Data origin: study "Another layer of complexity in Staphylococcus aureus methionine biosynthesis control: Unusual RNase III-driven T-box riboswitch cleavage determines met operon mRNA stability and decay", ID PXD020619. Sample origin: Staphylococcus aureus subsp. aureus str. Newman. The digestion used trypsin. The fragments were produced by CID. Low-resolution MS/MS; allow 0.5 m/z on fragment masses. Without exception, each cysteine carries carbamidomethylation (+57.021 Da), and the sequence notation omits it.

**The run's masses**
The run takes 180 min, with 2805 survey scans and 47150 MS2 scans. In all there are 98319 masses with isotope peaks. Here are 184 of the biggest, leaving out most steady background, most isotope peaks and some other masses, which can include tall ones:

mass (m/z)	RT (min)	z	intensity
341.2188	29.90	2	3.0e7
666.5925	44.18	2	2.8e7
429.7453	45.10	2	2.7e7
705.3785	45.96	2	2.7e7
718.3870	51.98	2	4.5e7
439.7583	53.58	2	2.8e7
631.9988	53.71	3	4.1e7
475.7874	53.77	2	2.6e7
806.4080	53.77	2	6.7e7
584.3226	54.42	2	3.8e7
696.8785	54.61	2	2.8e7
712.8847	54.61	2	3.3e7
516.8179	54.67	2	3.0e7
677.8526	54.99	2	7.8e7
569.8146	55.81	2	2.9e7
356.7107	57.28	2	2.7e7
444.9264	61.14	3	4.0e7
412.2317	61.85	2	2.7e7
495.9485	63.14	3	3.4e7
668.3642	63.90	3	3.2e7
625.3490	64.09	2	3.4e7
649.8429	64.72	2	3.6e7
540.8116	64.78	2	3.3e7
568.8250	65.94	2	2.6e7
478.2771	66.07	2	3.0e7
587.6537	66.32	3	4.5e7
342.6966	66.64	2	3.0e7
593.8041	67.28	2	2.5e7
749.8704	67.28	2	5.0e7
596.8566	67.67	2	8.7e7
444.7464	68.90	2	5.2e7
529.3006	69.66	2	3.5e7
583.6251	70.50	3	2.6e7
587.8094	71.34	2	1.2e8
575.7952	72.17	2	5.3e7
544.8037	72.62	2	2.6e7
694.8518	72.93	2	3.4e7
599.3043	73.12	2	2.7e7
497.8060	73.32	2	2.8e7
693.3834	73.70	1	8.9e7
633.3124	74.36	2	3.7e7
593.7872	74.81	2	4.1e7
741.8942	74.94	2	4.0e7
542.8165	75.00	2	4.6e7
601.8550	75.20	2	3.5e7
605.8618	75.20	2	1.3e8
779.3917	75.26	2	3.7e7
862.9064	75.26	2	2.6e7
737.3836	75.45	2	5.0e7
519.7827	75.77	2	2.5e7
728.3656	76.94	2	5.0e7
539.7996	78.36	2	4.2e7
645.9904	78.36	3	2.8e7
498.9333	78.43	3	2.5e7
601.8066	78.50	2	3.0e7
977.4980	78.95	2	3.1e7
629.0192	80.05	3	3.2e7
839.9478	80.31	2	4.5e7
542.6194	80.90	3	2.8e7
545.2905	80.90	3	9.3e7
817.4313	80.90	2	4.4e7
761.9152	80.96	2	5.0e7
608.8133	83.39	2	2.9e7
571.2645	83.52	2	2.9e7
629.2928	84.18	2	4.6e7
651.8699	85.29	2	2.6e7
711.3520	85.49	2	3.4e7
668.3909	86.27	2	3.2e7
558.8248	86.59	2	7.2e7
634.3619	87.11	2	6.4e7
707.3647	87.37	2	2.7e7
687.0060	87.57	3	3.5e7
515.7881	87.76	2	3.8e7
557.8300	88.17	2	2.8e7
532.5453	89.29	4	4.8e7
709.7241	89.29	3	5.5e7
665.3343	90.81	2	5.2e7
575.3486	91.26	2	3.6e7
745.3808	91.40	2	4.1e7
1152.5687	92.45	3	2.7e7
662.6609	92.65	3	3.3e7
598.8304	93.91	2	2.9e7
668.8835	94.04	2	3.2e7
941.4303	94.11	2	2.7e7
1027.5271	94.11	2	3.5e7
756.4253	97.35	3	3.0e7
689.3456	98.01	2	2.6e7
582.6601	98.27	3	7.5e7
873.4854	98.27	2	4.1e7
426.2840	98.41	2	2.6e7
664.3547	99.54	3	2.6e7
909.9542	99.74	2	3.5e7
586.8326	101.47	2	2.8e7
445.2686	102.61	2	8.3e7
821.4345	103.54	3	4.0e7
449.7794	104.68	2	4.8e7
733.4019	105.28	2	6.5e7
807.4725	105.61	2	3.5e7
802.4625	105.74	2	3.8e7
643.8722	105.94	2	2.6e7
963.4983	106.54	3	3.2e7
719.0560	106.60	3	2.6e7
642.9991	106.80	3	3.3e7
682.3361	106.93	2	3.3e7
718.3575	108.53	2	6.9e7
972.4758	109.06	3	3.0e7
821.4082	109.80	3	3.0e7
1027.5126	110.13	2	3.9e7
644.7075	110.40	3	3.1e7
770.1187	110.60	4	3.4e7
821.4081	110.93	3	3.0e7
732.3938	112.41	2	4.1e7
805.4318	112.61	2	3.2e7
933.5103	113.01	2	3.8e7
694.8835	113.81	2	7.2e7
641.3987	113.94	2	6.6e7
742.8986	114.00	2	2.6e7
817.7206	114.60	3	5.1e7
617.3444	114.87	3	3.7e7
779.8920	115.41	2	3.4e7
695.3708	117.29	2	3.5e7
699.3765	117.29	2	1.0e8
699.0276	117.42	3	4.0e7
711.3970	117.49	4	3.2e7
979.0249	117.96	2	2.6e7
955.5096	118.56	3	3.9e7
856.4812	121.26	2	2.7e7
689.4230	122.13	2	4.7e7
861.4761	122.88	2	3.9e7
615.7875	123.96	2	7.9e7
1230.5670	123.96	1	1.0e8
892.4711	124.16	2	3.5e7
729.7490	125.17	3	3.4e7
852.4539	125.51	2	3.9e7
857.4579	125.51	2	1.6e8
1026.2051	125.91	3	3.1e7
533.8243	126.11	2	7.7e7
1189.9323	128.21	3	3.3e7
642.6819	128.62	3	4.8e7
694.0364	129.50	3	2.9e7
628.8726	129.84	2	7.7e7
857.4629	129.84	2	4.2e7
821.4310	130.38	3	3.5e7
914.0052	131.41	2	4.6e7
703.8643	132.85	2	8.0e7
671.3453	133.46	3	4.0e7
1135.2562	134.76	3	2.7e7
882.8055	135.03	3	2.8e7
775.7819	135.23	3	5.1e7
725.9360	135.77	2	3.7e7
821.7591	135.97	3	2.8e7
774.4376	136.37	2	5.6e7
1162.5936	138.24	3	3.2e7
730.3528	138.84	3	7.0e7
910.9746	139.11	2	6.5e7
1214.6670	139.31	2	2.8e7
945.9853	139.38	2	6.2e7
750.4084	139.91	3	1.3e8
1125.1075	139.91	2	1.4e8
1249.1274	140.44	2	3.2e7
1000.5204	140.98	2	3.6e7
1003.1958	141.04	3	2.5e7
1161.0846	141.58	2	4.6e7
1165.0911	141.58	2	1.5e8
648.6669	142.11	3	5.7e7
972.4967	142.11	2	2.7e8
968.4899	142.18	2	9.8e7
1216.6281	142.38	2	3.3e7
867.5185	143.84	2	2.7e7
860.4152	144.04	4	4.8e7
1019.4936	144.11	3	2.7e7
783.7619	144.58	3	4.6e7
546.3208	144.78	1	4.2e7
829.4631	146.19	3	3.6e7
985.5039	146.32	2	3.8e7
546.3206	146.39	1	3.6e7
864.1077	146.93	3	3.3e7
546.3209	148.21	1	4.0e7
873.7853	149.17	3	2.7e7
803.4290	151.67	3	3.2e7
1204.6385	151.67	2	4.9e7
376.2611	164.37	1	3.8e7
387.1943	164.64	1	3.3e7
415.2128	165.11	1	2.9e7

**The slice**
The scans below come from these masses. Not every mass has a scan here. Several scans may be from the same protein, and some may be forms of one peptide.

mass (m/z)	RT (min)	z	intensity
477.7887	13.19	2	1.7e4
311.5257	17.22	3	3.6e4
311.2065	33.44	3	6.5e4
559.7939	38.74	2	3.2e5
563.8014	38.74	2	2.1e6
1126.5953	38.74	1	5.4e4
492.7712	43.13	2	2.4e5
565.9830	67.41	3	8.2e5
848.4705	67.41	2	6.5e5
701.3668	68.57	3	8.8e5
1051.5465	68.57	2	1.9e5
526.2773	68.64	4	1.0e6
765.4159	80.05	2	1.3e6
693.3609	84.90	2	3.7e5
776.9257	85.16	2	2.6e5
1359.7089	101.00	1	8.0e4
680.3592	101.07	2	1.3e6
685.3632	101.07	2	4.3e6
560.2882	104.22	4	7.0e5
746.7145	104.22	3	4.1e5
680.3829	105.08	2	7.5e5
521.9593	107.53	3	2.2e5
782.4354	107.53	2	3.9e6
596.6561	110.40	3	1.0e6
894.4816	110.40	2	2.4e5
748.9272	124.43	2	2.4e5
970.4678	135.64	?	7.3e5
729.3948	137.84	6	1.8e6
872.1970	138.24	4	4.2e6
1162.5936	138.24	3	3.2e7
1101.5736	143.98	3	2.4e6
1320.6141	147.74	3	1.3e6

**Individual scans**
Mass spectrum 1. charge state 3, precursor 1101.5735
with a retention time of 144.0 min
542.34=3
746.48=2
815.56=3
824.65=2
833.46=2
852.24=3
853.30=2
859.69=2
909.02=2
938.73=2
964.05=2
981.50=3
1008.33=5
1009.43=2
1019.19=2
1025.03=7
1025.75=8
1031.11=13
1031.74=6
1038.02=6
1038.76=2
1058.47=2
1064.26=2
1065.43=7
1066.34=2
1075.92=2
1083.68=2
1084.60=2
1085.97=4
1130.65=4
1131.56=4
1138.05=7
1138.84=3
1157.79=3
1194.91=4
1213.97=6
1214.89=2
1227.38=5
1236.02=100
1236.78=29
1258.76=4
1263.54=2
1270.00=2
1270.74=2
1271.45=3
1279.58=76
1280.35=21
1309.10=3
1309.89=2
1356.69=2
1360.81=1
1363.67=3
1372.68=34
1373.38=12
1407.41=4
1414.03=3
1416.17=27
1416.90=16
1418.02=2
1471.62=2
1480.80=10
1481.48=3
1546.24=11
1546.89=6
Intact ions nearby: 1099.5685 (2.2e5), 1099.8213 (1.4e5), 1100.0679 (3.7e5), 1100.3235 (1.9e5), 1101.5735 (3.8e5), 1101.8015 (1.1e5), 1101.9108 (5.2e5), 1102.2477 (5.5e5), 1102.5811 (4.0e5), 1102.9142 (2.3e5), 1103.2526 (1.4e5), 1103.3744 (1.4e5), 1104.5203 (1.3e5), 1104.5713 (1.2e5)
Peaks accounted for:
852.24: y15++
1008.33: y18++
1236.02: y22++
1279.58: y23++
1372.68: y24++
1031.11: y27+++
746.48: b6
833.46: b7
542.34: b5-H2O
1416.17: y25++ or b25-H2O++
1546.24: b27++ or y27++
Best candidate: IVMESWSPLMNAQILNDETIK[+8.0142]DIAQELGK[+8.0142] - strong

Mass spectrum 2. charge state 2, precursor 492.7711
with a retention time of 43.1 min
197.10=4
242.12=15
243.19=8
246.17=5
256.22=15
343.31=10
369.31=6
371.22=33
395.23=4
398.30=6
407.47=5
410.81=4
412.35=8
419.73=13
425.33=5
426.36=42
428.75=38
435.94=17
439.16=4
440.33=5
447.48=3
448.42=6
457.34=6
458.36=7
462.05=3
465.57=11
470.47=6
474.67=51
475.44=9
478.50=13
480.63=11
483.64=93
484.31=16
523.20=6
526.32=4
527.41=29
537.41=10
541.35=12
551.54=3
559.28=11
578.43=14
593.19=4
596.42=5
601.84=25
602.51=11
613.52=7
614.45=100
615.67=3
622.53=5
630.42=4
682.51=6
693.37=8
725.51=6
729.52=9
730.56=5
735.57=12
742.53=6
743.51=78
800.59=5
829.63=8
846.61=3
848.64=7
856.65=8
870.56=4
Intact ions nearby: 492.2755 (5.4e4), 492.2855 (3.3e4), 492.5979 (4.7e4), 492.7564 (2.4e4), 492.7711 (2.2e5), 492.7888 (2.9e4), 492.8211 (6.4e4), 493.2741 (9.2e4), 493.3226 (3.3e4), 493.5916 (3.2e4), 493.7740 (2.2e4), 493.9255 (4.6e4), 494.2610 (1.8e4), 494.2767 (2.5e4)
Peaks accounted for:
256.22: y2
369.31: y3
426.36: y4
527.41: y5
614.45: y6
743.51: y7
856.65: y8
428.75: y8++
457.34: y9++
242.12: b3
371.22: b4
458.36: b5
559.28: b6
729.52: b8
800.59: b9
596.42: y6-H2O
725.51: y7-H2O
440.33: b5-H2O
541.35: b6-H2O
343.31: a4
483.64: precursor-H2O++
730.56: b8 iso1
Best candidate: AGLESTGIAR[+10.0083] - very strong

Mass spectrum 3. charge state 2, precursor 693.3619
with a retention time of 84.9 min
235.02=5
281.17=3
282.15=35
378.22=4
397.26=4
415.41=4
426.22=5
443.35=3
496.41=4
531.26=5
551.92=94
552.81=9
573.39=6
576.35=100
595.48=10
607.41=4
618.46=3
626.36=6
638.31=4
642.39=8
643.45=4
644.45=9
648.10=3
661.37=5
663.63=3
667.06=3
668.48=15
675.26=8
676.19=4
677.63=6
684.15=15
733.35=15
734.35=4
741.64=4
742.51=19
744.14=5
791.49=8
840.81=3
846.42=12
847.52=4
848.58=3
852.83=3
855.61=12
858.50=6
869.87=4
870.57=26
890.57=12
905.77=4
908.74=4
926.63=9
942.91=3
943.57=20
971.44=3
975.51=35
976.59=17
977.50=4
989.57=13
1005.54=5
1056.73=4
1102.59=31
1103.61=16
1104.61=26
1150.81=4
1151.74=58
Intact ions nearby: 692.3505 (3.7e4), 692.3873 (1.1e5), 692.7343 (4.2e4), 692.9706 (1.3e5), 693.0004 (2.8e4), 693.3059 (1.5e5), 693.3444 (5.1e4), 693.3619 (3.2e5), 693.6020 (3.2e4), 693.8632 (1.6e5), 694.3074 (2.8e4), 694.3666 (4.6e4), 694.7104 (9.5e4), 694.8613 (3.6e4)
Peaks accounted for:
282.15: y2
397.26: y3
496.41: y4
595.48: y5
742.51: y6
855.61: y7
926.63: y8
1151.74: y10
576.35: y10++
235.02: b2
531.26: b5
644.45: b6
791.49: b7
890.57: b8
989.57: b9
1104.61: b10
443.35: b4-NH3
626.36: b6-H2O
Best candidate: SM[+15.9949]PQALFVVDPR[+10.0083] - very strong

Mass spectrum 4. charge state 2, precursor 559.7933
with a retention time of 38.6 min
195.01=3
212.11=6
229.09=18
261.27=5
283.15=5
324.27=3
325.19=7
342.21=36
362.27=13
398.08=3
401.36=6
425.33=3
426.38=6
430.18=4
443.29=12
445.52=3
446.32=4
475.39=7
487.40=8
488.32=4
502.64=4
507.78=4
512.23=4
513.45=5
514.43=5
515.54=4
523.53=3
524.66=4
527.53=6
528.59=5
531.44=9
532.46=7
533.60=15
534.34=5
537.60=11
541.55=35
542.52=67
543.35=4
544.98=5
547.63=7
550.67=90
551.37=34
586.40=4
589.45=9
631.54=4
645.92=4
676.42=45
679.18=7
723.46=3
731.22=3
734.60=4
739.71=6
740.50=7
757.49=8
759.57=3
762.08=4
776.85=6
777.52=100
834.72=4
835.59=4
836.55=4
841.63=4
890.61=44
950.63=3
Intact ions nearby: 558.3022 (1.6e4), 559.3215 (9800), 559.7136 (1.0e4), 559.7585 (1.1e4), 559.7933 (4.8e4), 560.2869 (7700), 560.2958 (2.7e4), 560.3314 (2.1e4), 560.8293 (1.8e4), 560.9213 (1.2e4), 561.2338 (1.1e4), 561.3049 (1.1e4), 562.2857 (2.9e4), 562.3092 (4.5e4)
Peaks accounted for:
261.27: y2
362.27: y3
475.39: y4
589.45: y5
676.42: y6
777.52: y7
890.61: y8
229.09: b2
342.21: b3
443.29: b4
757.49: b7
759.57: y7-H2O
212.11: b2-NH3
324.27: b3-H2O
325.19: b3-NH3
425.33: b4-H2O
512.23: b5-H2O
740.50: b7-NH3
550.67: precursor-H2O++
Best candidate: NNLTSNLTNK - very strong

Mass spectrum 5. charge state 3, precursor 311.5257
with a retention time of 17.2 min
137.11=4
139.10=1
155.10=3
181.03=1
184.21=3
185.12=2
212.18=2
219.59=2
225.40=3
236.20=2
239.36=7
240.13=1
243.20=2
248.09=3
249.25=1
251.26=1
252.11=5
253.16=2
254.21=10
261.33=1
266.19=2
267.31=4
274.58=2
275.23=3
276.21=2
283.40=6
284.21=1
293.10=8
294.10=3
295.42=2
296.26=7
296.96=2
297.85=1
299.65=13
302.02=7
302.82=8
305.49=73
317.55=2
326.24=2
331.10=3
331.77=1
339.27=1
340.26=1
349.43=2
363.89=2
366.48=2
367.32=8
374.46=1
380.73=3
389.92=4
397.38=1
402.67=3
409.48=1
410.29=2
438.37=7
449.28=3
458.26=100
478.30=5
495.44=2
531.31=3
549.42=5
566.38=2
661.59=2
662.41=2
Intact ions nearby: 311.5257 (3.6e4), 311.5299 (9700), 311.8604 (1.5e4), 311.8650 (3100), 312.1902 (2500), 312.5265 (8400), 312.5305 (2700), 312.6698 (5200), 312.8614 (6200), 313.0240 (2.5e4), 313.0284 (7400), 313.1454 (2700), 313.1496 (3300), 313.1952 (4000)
Peaks accounted for:
155.10: y1
254.21: y2
367.32: y3
438.37: y4
566.38: b5
389.92: b7++
137.11: y1-H2O
267.31: a2
305.49: precursor-H2O+++
Best candidate: QR[+10.0083]AEAIVK[+8.0142] - very strong

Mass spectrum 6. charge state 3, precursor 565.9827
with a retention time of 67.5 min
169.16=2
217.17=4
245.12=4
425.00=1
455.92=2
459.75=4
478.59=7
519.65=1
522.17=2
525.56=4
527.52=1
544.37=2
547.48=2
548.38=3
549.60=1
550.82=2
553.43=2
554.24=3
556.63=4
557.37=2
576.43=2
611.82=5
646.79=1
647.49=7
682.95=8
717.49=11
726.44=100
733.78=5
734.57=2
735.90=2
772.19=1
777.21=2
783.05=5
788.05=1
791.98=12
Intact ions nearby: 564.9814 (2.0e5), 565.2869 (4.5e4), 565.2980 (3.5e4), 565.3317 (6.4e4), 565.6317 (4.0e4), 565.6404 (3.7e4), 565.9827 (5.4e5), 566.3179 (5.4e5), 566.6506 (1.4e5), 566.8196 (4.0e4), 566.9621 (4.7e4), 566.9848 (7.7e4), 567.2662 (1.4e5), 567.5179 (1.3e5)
Peaks accounted for:
611.82: y11++
647.49: y12++
682.95: y13++
726.44: y14++
791.98: y15++
245.12: b2
717.49: y14-H2O++
783.05: y15-H2O++
217.17: a2
Best candidate: IMSAAAIQGSQFIGK[+8.0142]R[+10.0083] - very strong

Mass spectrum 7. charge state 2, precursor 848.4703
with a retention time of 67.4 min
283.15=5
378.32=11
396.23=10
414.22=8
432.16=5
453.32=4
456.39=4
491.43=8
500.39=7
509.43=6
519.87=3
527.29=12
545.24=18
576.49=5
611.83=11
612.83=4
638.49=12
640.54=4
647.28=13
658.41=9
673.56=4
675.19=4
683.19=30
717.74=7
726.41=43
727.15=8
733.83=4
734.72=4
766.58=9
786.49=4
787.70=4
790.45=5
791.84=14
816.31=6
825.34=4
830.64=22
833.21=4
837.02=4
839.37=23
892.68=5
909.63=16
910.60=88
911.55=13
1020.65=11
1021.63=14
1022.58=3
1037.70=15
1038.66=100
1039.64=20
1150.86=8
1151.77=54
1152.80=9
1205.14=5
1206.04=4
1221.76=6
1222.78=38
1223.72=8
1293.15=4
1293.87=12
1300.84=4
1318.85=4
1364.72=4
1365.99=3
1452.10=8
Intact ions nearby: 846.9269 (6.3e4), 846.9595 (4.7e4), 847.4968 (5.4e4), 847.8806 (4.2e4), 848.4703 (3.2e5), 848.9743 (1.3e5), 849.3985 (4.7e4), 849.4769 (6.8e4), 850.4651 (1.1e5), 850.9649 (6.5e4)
Same neutral mass as scan 6, at another charge and at about the same time. Recurring here: that scan's y11++, y13++ and y14++.
Peaks accounted for:
378.32: y3
491.43: y4
638.49: y5
766.58: y6
910.60: y8
1038.66: y9
519.87: y9++
1151.77: y10
576.49: y10++
1222.78: y11
611.83: y11++
1293.87: y12
1364.72: y13
683.19: y13++
726.41: y14++
545.24: b6
658.41: b7
786.49: b8
1318.85: b13
892.68: y8-H2O
1020.65: y9-H2O
1021.63: y9-NH3
456.39: b5-H2O
527.29: b6-H2O
640.54: b7-H2O
1300.84: b13-H2O
839.37: precursor-H2O++
911.55: y8 iso1
1022.58: y9-NH3 iso1
1039.64: y9 iso1
1152.80: y10 iso1
1223.72: y11 iso1
Best candidate: IMSAAAIQGSQFIGK[+8.0142]R[+10.0083] - very strong

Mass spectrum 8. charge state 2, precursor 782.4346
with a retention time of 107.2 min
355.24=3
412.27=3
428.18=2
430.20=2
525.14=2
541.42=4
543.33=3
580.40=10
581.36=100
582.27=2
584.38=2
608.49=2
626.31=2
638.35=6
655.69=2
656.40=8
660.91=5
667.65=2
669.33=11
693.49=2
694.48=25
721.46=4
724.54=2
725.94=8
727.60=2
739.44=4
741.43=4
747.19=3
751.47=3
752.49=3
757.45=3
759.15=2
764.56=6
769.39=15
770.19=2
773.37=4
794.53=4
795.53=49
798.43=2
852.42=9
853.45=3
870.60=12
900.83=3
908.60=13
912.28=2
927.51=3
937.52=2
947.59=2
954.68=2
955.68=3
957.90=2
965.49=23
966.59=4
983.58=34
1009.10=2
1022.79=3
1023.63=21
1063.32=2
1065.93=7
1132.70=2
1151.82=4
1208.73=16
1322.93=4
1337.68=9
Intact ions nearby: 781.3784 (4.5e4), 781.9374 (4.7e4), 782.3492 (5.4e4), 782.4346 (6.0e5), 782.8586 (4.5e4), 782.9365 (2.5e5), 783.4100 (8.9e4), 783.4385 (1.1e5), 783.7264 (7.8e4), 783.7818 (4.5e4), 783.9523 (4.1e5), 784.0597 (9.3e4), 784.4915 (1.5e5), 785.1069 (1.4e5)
Peaks accounted for:
355.24: y3
581.36: y5
694.48: y6
795.53: y7
908.60: y8
1023.63: y9
1151.82: y10
1208.73: y11
1337.68: y12
669.33: y12++
725.94: y13++
541.42: b5
656.40: b6
769.39: b7
870.60: b8
983.58: b9
638.35: b6-H2O
751.47: b7-H2O
752.49: b7-NH3
852.42: b8-H2O
965.49: b9-H2O
741.43: a7
955.68: a9
582.27: y5 iso1
770.19: b7 iso1
Best candidate: ILEGQDITLPELGR[+10.0083] - very strong

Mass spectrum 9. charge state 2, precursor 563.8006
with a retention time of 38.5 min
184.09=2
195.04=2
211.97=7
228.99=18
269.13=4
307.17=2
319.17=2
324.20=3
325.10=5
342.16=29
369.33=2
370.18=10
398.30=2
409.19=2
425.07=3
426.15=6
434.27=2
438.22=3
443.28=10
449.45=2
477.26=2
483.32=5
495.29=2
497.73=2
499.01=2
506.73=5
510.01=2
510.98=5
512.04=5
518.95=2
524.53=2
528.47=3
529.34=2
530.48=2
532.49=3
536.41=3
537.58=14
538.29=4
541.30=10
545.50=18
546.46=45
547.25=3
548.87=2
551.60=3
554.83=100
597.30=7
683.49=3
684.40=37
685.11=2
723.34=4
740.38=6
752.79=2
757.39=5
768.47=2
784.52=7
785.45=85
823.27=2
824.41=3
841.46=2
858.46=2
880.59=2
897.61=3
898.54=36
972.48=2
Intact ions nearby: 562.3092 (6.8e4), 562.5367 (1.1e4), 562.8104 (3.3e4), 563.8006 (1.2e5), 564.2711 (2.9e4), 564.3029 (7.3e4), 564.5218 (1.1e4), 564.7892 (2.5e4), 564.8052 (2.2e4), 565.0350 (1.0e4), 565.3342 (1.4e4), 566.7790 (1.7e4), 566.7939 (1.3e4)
Relative to scan 4, the neutral mass is about 8.01 Da heavier. Shared peaks include scan 4's b2, b3, b4 and b7. Shifted by that mass: that scan's y2 to 269.13, y3 to 370.18, y4 to 483.32, y5 to 597.30, y6 to 684.40.
Peaks accounted for:
269.13: y2
370.18: y3
483.32: y4
597.30: y5
684.40: y6
785.45: y7
898.54: y8
228.99: b2
342.16: b3
443.28: b4
757.39: b7
858.46: b8
972.48: b9
880.59: y8-H2O
324.20: b3-H2O
325.10: b3-NH3
426.15: b4-NH3
740.38: b7-NH3
841.46: b8-NH3
554.83: precursor-H2O++
Best candidate: NNLTSNLTNK[+8.0142] - very strong

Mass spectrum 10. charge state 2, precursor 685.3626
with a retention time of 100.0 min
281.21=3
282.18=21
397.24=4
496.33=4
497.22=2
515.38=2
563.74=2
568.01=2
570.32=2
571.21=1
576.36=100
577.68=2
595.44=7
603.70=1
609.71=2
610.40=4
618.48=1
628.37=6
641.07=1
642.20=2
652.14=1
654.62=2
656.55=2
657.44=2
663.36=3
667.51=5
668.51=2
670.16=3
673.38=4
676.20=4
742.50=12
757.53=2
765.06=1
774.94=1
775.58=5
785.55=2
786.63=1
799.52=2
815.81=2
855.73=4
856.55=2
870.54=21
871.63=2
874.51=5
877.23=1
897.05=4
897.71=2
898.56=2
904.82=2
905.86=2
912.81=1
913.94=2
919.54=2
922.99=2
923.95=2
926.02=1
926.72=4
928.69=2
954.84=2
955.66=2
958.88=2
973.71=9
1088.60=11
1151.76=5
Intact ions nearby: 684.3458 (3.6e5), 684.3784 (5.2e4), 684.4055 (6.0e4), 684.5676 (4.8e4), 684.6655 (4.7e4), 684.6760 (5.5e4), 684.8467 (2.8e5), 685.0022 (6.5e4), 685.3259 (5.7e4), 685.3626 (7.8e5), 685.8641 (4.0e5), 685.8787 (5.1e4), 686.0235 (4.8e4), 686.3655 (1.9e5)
Compared with scan 3, this peptide measures about 16.00 Da lighter. The peaks in common include that scan's y2, y3, y4, y5, y6, y8, y10 and y10++. Moved by the same mass: that scan's b6 to 628.37, b7 to 775.58, b8 to 874.51, b9 to 973.71, b10 to 1088.60.
Peaks accounted for:
282.18: y2
397.24: y3
496.33: y4
595.44: y5
742.50: y6
926.72: y8
1151.76: y10
576.36: y10++
628.37: b6
775.58: b7
874.51: b8
973.71: b9
1088.60: b10
610.40: b6-H2O
757.53: b7-H2O
955.66: b9-H2O
Best candidate: SMPQALFVVDPR[+10.0083] - very strong

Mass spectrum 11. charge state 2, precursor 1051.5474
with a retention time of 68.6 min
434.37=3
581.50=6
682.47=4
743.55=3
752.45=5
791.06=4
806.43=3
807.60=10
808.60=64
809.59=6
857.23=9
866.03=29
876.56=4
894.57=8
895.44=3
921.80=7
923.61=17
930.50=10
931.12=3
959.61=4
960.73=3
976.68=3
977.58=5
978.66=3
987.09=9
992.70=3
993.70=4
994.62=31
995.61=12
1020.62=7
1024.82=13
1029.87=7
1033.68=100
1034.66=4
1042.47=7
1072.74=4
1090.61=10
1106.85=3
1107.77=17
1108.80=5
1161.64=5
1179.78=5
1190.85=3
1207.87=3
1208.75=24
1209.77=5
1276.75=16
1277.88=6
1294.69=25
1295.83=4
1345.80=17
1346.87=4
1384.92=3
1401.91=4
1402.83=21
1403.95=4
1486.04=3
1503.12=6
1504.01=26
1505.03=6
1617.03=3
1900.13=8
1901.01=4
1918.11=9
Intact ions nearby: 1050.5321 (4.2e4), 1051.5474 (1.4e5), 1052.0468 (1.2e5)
Peaks accounted for:
434.37: y3
808.60: y7
923.61: y8
994.62: y9
1107.77: y10
1208.75: y11
1345.80: y12
1402.83: y13
1504.01: y14
752.45: y14++
1617.03: y15
866.03: y16++
930.50: y17++
987.09: y18++
894.57: b8
995.61: b9
1179.78: b11
1294.69: b12
1918.11: b18
959.61: b18++
976.68: y9-H2O
1190.85: y11-H2O
1384.92: y13-H2O
1486.04: y14-H2O
743.55: y14-H2O++
857.23: y16-H2O++
581.50: b5-H2O
682.47: b6-H2O
876.56: b8-H2O
1161.64: b11-H2O
1276.75: b12-H2O
1900.13: b18-H2O
1090.61: b10-H2O or y10-NH3
809.59: y7 iso1
895.44: b8 iso1
1209.77: y11 iso1
1277.88: b12-H2O iso1
1295.83: b12 iso1
1346.87: y12 iso1
1403.95: y13 iso1
1505.03: y14 iso1
Best candidate: ELENITGHTIADSTGEIK[+8.0142]R[+10.0083] - very strong

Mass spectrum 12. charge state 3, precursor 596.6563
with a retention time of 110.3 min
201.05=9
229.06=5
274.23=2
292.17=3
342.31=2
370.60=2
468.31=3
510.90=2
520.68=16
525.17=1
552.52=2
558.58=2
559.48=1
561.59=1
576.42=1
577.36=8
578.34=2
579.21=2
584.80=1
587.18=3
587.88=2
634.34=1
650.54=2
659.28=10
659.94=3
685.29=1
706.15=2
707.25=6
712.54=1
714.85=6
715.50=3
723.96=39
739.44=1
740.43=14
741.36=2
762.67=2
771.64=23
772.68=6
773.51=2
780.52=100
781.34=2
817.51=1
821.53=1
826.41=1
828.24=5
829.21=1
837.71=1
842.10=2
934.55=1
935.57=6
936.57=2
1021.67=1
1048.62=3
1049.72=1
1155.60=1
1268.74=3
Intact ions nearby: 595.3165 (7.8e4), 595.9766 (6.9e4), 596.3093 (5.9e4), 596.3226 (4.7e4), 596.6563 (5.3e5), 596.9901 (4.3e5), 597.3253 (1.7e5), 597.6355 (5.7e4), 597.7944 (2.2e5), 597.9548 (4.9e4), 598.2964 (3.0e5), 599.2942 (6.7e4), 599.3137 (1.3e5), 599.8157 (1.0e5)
Peaks accounted for:
292.17: y2
577.36: y5
740.43: y6
659.28: y11++
723.96: y12++
780.52: y13++
520.68: y13+++
558.58: y14+++
229.06: b2
935.57: b8
468.31: b8++
1048.62: b9
1268.74: b11
650.54: y11-H2O++
714.85: y12-H2O++
771.64: y13-H2O++
828.24: y14-H2O++
201.05: a2
578.34: y5 iso1
741.36: y6 iso1
936.57: b8 iso1
1049.72: b9 iso1
Best candidate: DIIEDVNK[+8.0142]IYGLDHK[+8.0142] - very strong

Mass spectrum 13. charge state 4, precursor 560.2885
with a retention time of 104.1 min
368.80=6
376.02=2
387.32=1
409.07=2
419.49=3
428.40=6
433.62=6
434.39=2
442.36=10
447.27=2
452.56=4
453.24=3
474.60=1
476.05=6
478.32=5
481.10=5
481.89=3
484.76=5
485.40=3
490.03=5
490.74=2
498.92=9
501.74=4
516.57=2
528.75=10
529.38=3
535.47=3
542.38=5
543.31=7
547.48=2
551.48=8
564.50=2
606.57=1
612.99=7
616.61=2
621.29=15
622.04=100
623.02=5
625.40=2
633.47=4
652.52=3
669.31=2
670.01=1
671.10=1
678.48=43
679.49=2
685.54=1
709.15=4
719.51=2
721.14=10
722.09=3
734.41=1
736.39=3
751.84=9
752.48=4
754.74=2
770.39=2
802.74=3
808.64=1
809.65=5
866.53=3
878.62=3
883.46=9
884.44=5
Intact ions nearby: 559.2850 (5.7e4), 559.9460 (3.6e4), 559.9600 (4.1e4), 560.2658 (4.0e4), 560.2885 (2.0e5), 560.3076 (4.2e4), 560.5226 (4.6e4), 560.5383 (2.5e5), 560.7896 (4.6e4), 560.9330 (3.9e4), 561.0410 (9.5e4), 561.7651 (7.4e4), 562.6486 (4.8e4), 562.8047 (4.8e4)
Peaks accounted for:
528.75: y9++
564.50: y10++
622.04: y11++
678.48: y12++
751.84: y13++
621.29: b5
736.39: b6
883.46: b7
442.36: b7++
498.92: b8++
884.44: b7 iso1
Best candidate: LNHQQDFIDATFTALK[+8.0142]SDR[+10.0083] - very strong

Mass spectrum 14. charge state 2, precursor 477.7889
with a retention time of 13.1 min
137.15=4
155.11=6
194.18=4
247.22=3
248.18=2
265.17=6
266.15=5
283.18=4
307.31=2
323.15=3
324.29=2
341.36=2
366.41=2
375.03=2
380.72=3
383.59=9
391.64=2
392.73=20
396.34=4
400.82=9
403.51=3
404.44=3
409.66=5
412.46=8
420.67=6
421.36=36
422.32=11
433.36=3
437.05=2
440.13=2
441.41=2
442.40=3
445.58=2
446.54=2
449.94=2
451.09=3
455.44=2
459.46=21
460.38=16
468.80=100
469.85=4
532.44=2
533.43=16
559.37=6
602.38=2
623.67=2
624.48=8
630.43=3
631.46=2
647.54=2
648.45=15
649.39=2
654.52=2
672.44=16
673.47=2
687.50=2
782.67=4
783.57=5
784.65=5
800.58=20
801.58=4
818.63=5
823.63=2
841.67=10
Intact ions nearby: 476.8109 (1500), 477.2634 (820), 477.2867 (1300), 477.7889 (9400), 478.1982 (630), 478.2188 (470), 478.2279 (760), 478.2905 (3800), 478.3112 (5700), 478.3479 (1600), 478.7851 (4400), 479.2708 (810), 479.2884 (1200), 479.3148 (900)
Peaks accounted for:
155.11: y1
283.18: y2
396.34: y3
533.43: y4
648.45: y5
784.65: y6
392.73: y6++
841.67: y7
421.36: y7++
559.37: b5
672.44: b6
800.58: b7
400.82: b7++
137.15: y1-H2O
265.17: y2-H2O
630.43: y5-H2O
654.52: b6-H2O
783.57: b7-NH3
468.80: precursor-H2O++
649.39: y5 iso1
673.47: b6 iso1
801.58: b7 iso1
Best candidate: IGK[+8.0142]DHIQK[+8.0142] - very strong

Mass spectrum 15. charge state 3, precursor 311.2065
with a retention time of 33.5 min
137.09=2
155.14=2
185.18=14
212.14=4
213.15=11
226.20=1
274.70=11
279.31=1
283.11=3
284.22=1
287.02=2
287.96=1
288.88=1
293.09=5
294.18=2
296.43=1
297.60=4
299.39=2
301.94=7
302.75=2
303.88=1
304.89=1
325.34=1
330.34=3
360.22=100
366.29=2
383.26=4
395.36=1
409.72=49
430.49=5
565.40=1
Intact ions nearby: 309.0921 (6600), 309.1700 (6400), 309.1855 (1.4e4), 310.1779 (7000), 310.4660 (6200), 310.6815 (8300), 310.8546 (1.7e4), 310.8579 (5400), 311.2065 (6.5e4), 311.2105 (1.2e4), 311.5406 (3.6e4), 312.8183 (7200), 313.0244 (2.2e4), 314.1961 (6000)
Peaks accounted for:
360.22: y6++
409.72: y7++
213.15: b2
185.18: a2
Best candidate: IVIR[+10.0083]DVAK[+8.0142] - very strong

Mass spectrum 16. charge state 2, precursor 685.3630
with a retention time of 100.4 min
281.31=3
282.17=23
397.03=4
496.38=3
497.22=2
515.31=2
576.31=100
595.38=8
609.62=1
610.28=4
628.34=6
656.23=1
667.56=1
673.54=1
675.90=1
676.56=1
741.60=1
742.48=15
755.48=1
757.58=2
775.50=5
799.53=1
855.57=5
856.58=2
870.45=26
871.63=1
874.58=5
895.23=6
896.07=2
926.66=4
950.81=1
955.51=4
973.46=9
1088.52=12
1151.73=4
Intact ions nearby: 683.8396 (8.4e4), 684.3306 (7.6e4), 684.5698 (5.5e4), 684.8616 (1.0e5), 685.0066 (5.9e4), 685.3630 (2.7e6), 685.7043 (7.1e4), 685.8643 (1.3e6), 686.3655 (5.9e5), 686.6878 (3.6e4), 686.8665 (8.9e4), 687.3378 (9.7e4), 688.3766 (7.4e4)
Same precursor as scan 10 and at about the same time. Shared peaks include that scan's b10, y2, y4, y5, y6, y8, y10 and y10++.
Peaks accounted for:
282.17: y2
496.38: y4
595.38: y5
742.48: y6
855.57: y7
926.66: y8
1151.73: y10
576.31: y10++
515.31: b5
628.34: b6
775.50: b7
874.58: b8
973.46: b9
1088.52: b10
610.28: b6-H2O
955.51: b9-H2O
Best candidate: SMPQALFVVDPR[+10.0083] - very strong

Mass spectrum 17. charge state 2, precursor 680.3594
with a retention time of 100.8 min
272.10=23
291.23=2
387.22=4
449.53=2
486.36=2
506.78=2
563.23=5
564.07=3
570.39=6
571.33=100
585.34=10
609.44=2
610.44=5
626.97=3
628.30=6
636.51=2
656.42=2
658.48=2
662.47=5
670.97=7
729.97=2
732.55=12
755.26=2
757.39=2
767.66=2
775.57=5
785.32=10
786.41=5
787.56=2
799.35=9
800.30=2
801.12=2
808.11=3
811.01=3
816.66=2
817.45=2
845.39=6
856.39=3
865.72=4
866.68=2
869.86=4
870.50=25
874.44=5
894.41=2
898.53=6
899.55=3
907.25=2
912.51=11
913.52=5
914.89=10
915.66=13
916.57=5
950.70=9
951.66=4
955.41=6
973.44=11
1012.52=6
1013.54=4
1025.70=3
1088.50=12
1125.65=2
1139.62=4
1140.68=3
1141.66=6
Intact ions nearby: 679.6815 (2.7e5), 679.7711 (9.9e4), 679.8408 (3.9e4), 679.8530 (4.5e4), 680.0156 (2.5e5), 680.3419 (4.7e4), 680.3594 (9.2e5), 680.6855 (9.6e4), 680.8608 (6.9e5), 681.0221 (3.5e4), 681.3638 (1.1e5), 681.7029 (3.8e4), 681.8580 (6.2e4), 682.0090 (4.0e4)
Relative to scan 10, the neutral mass is about 10.01 Da lighter. The peaks in common include scan 10's b6, b8, b9 and b10. Moved by the same mass: scan 10's y2 to 272.10, y3 to 387.22, y4 to 486.36, y5 to 585.34, y6 to 732.55.
Peaks accounted for:
272.10: y2
387.22: y3
486.36: y4
585.34: y5
732.55: y6
845.39: y7
1141.66: y10
571.33: y10++
628.30: b6
874.44: b8
973.44: b9
1088.50: b10
898.53: y8-H2O
610.44: b6-H2O
757.39: b7-H2O
856.39: b8-H2O
955.41: b9-H2O
Best candidate: SMPQALFVVDPR - very strong

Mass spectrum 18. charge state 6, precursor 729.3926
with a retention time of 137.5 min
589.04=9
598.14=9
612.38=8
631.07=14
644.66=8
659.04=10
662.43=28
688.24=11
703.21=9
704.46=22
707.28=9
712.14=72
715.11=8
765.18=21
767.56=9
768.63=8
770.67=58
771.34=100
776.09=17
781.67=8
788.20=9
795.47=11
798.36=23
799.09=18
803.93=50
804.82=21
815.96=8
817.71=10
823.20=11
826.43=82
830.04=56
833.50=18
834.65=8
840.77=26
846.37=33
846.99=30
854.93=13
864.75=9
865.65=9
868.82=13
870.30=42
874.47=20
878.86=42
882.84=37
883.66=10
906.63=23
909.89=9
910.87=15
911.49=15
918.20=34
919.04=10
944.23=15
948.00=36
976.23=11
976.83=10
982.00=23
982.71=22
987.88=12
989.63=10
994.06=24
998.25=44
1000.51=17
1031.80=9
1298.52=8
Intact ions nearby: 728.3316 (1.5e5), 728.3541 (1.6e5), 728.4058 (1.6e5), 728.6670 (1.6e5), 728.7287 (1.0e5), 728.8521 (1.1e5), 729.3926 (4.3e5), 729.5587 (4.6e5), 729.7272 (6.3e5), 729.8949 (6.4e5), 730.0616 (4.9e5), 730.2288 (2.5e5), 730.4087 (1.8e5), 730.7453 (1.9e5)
Peaks accounted for:
662.43: y10++
712.14: y11++
776.09: y12++
803.93: y20+++
870.30: y22+++
882.84: b16++
918.20: b17++
982.00: b18++
Best candidate: NIGVSNFEPEHLEALLAQVSIK[+8.0142]PVINQVEYHPYLTQHK[+8.0142] - weak

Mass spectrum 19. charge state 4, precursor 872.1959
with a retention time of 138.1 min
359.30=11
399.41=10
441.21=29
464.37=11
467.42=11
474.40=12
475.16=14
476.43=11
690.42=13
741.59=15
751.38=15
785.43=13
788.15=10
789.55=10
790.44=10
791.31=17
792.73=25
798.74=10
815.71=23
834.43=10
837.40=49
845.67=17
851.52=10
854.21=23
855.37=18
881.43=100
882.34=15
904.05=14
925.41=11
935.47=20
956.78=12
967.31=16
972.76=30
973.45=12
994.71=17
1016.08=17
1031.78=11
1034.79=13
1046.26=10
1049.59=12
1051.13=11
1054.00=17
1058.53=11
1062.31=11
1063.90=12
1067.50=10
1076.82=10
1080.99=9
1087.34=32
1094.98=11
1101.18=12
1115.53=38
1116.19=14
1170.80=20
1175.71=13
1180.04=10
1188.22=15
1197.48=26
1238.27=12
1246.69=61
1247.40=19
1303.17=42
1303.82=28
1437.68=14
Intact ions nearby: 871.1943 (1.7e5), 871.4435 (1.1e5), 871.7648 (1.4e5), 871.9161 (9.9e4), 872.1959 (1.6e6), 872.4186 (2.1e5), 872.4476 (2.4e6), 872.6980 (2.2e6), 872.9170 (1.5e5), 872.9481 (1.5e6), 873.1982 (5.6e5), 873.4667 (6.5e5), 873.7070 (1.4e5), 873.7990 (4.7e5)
Peaks accounted for:
881.43: y8
994.71: y9
1051.13: y18++
956.78: b9
1170.80: b11
1058.53: b19++
1115.53: b20++
1197.48: b21++
1246.69: b22++
1303.17: b23++
1188.22: b21-H2O++
882.34: y8 iso1
Best candidate: K[+8.0142]LNIPIVGIVDTNCDPDEIDYVIPANDDAIR[+10.0083] - strong

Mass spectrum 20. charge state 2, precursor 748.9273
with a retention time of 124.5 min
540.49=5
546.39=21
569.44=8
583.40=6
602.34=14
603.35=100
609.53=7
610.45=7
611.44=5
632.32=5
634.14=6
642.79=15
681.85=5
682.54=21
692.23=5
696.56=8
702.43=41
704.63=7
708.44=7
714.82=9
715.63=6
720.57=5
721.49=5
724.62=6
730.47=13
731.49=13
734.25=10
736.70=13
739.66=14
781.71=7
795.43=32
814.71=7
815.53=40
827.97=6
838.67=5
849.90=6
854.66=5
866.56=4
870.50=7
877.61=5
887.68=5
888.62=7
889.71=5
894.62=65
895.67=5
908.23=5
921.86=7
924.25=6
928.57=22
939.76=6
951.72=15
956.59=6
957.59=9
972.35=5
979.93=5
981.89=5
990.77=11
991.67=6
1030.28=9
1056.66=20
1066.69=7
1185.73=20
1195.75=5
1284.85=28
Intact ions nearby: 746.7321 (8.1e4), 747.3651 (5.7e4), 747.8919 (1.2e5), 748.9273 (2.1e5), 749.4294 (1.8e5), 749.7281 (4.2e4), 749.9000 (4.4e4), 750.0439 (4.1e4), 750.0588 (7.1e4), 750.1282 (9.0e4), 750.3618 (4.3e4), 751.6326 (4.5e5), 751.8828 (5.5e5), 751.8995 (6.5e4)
Peaks accounted for:
546.39: y4
603.35: y5
702.43: y6
815.53: y7
928.57: y8
1056.66: y9
1185.73: y10
1284.85: y11
569.44: b5
682.54: b6
795.43: b7
894.62: b8
951.72: b9
1066.69: b10
1195.75: b11
877.61: b8-NH3
895.67: b8 iso1
Best candidate: LVVEQLLVGDEFK[+8.0142] - very strong

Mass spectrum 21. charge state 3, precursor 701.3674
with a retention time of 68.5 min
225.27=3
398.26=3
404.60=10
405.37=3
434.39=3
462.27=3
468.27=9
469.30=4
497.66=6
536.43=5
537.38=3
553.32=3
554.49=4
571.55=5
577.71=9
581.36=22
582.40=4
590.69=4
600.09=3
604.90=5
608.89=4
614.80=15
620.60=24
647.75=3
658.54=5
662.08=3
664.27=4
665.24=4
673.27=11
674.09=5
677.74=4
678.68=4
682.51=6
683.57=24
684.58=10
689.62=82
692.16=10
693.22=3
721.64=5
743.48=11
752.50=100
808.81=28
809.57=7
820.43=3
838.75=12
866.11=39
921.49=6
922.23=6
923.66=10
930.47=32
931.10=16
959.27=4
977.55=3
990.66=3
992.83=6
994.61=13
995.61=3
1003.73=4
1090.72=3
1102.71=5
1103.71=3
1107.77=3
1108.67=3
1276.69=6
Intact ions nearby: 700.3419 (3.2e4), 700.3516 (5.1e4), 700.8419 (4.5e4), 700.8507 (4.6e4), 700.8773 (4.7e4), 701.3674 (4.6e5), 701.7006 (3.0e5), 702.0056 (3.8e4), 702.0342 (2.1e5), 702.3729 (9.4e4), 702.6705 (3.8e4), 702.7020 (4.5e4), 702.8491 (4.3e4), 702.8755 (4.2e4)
The same neutral mass as scan 11, in a different charge state and at about the same time. The peaks in common include scan 11's y3, y7, y8, y9, y10, y14++, y16++ and y17++.
Peaks accounted for:
434.39: y3
620.60: y5
721.64: y6
808.81: y7
923.66: y8
994.61: y9
1107.77: y10
554.49: y10++
604.90: y11++
673.27: y12++
752.50: y14++
866.11: y16++
930.47: y17++
1108.67: b10
590.69: b11++
743.48: y14-H2O++
225.27: b2-H2O
468.27: b4-H2O
683.57: b6-NH3
581.36: b5-H2O or b11-H2O++
684.58: b6-NH3 iso1
Best candidate: ELENITGHTIADSTGEIK[+8.0142]R[+10.0083] - very strong

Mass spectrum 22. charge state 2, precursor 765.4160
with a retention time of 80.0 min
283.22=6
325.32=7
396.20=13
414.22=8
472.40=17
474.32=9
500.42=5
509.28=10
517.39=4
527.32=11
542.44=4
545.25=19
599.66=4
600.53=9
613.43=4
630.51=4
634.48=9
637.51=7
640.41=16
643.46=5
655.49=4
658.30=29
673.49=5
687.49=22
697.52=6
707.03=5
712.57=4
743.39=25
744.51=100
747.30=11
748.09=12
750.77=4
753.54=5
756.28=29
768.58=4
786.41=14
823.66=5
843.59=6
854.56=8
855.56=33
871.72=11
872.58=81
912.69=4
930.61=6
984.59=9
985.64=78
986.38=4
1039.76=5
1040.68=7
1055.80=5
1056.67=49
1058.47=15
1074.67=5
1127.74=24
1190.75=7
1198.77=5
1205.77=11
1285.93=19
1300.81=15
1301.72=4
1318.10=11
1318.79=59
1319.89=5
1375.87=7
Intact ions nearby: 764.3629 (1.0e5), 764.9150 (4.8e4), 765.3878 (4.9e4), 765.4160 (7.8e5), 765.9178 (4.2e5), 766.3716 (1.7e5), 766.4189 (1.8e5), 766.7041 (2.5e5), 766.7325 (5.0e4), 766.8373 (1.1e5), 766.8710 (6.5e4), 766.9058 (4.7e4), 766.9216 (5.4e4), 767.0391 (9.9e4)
Against scan 7, the neutral mass is about 166.11 Da lighter. Recurring here: scan 7's b6, b7, b8 and b13. Shifted by that mass: that scan's y4 to 325.32 (y3 here), y5 to 472.40 (y4 here), y6 to 600.53 (y5 here), y8 to 744.51 (y7 here), y9 to 872.58 (y8 here).
Peaks accounted for:
325.32: y3
472.40: y4
600.53: y5
687.49: y6
744.51: y7
872.58: y8
985.64: y9
1056.67: y10
1127.74: y11
1198.77: y12
1285.93: y13
643.46: y13++
474.32: b5
545.25: b6
658.30: b7
786.41: b8
843.59: b9
930.61: b10
1058.47: b11
1205.77: b12
1318.79: b13
1375.87: b14
854.56: y8-H2O
855.56: y8-NH3
634.48: y13-H2O++
527.32: b6-H2O
640.41: b7-H2O
768.58: b8-H2O
912.69: b10-H2O
1040.68: b11-H2O
1300.81: b13-H2O
517.39: a6
630.51: a7
756.28: precursor-H2O++
1319.89: b13 iso1
Best candidate: IMSAAAIQGSQFIGK[+8.0142] - very strong

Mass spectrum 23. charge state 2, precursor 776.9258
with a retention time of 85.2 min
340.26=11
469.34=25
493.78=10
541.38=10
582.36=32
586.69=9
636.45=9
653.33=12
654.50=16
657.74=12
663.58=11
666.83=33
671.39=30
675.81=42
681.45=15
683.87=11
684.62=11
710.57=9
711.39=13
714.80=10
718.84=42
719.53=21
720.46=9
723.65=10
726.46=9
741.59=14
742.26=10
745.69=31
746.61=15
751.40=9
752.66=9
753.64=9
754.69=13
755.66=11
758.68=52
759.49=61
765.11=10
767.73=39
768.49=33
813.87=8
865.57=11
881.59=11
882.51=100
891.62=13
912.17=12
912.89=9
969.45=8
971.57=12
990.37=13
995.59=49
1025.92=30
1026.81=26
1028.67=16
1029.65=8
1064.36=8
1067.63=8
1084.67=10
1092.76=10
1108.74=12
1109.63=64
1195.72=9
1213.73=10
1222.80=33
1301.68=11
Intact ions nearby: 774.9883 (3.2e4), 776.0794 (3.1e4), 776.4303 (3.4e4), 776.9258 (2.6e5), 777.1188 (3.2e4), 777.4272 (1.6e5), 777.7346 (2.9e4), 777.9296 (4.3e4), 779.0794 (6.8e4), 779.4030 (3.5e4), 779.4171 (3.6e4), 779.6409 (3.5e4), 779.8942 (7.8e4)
Peaks accounted for:
340.26: y3
469.34: y4
582.36: y5
681.45: y6
882.51: y8
995.59: y9
1109.63: y10
1222.80: y11
675.81: y12++
726.46: y13++
671.39: b6
971.57: b9
1084.67: b10
1213.73: b11
751.40: y7-NH3
541.38: b5-NH3
653.33: b6-H2O
1067.63: b10-NH3
1195.72: b11-H2O
767.73: precursor-H2O++
Best candidate: TTQLNINSVIENAK[+8.0142] - very strong

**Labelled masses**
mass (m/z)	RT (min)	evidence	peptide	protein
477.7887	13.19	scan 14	IGK[+8.0142]DHIQK[+8.0142]	Uncharacterized protein (A0A0H3KFN5)
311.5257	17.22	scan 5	QR[+10.0083]AEAIVK[+8.0142]	Uncharacterized protein (A0A0H3KFN5)
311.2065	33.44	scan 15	IVIR[+10.0083]DVAK[+8.0142]	Uncharacterized protein (A0A0H3KFN5)
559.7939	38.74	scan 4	NNLTSNLTNK	Uncharacterized protein (A0A0H3KFN5)
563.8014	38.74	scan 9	NNLTSNLTNK[+8.0142]	Uncharacterized protein (A0A0H3KFN5)
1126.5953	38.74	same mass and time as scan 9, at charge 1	NNLTSNLTNK[+8.0142]	Uncharacterized protein (A0A0H3KFN5)
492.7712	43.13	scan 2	AGLESTGIAR[+10.0083]	Oxidoreductase (A0A0H3KH77)
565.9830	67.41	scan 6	IMSAAAIQGSQFIGK[+8.0142]R[+10.0083]	Uncharacterized protein (A0A0H3KFN5)
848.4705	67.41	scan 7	IMSAAAIQGSQFIGK[+8.0142]R[+10.0083]	Uncharacterized protein (A0A0H3KFN5)
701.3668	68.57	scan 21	ELENITGHTIADSTGEIK[+8.0142]R[+10.0083]	Uncharacterized protein (A0A0H3K6N5)
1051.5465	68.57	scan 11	ELENITGHTIADSTGEIK[+8.0142]R[+10.0083]	Uncharacterized protein (A0A0H3K6N5)
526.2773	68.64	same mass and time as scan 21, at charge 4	ELENITGHTIADSTGEIK[+8.0142]R[+10.0083]	Uncharacterized protein (A0A0H3K6N5)
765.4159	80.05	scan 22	IMSAAAIQGSQFIGK[+8.0142]	Uncharacterized protein (A0A0H3KFN5)
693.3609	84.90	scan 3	SM[+15.9949]PQALFVVDPR[+10.0083]	rpsB
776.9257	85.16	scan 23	TTQLNINSVIENAK[+8.0142]	dabA
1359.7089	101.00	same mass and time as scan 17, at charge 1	SMPQALFVVDPR	rpsB
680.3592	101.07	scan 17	SMPQALFVVDPR	rpsB
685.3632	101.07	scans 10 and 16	SMPQALFVVDPR[+10.0083]	rpsB
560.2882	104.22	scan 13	LNHQQDFIDATFTALK[+8.0142]SDR[+10.0083]	Uncharacterized protein (A0A0H3K6N5)
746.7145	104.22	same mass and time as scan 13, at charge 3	LNHQQDFIDATFTALK[+8.0142]SDR[+10.0083]	Uncharacterized protein (A0A0H3K6N5)
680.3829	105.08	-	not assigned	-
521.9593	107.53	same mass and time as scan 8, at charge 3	ILEGQDITLPELGR[+10.0083]	Uncharacterized protein (A0A0H3K6N5)
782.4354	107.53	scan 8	ILEGQDITLPELGR[+10.0083]	Uncharacterized protein (A0A0H3K6N5)
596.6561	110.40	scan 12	DIIEDVNK[+8.0142]IYGLDHK[+8.0142]	Uncharacterized protein (A0A0H3KFN5)
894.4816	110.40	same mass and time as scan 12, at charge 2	DIIEDVNK[+8.0142]IYGLDHK[+8.0142]	Uncharacterized protein (A0A0H3KFN5)
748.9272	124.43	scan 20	LVVEQLLVGDEFK[+8.0142]	dabA
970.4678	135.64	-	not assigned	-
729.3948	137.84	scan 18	NIGVSNFEPEHLEALLAQVSIK[+8.0142]PVINQVEYHPYLTQHK[+8.0142] (uncertain)	Oxidoreductase (A0A0H3KH77), if the peptide is right
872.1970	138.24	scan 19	K[+8.0142]LNIPIVGIVDTNCDPDEIDYVIPANDDAIR[+10.0083]	rpsB
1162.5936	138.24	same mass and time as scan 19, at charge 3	K[+8.0142]LNIPIVGIVDTNCDPDEIDYVIPANDDAIR[+10.0083]	rpsB
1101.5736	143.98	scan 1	IVMESWSPLMNAQILNDETIK[+8.0142]DIAQELGK[+8.0142]	Oxidoreductase (A0A0H3KH77)
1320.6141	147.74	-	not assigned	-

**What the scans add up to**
- Scans 1 and 2: 2 peptides of Oxidoreductase (NWMN_1678, A0A0H3KH77). These scans cover residues 61-70 and 185-213 of its 277 residues. Scan 18 may belong here too.
- Scans 3, 10, 16, 17 and 19: 2 peptides of Small ribosomal subunit protein uS2 (rpsB, A6QGF6). These scans cover residues 156-167 and 178-208 of its 255 residues.
- Scans 4, 5, 6, 7, 9, 12, 14, 15 and 22: 7 peptides of Uncharacterized protein (NWMN_0948, A0A0H3KFN5). These scans cover residues 5-14, 43-50, 78-92, 105-120, 128-135 and 164-171 of its 180 residues.
- Scans 8, 11, 13 and 21: 3 peptides of Uncharacterized protein (NWMN_0647, A0A0H3K6N5). These scans cover residues 8-40 and 61-79 of its 99 residues.
- Scans 20 and 23: 2 peptides of Probable inorganic carbon transporter subunit DabA (dabA, A6QEA9). These scans cover residues 2-15 and 278-290 of its 901 residues.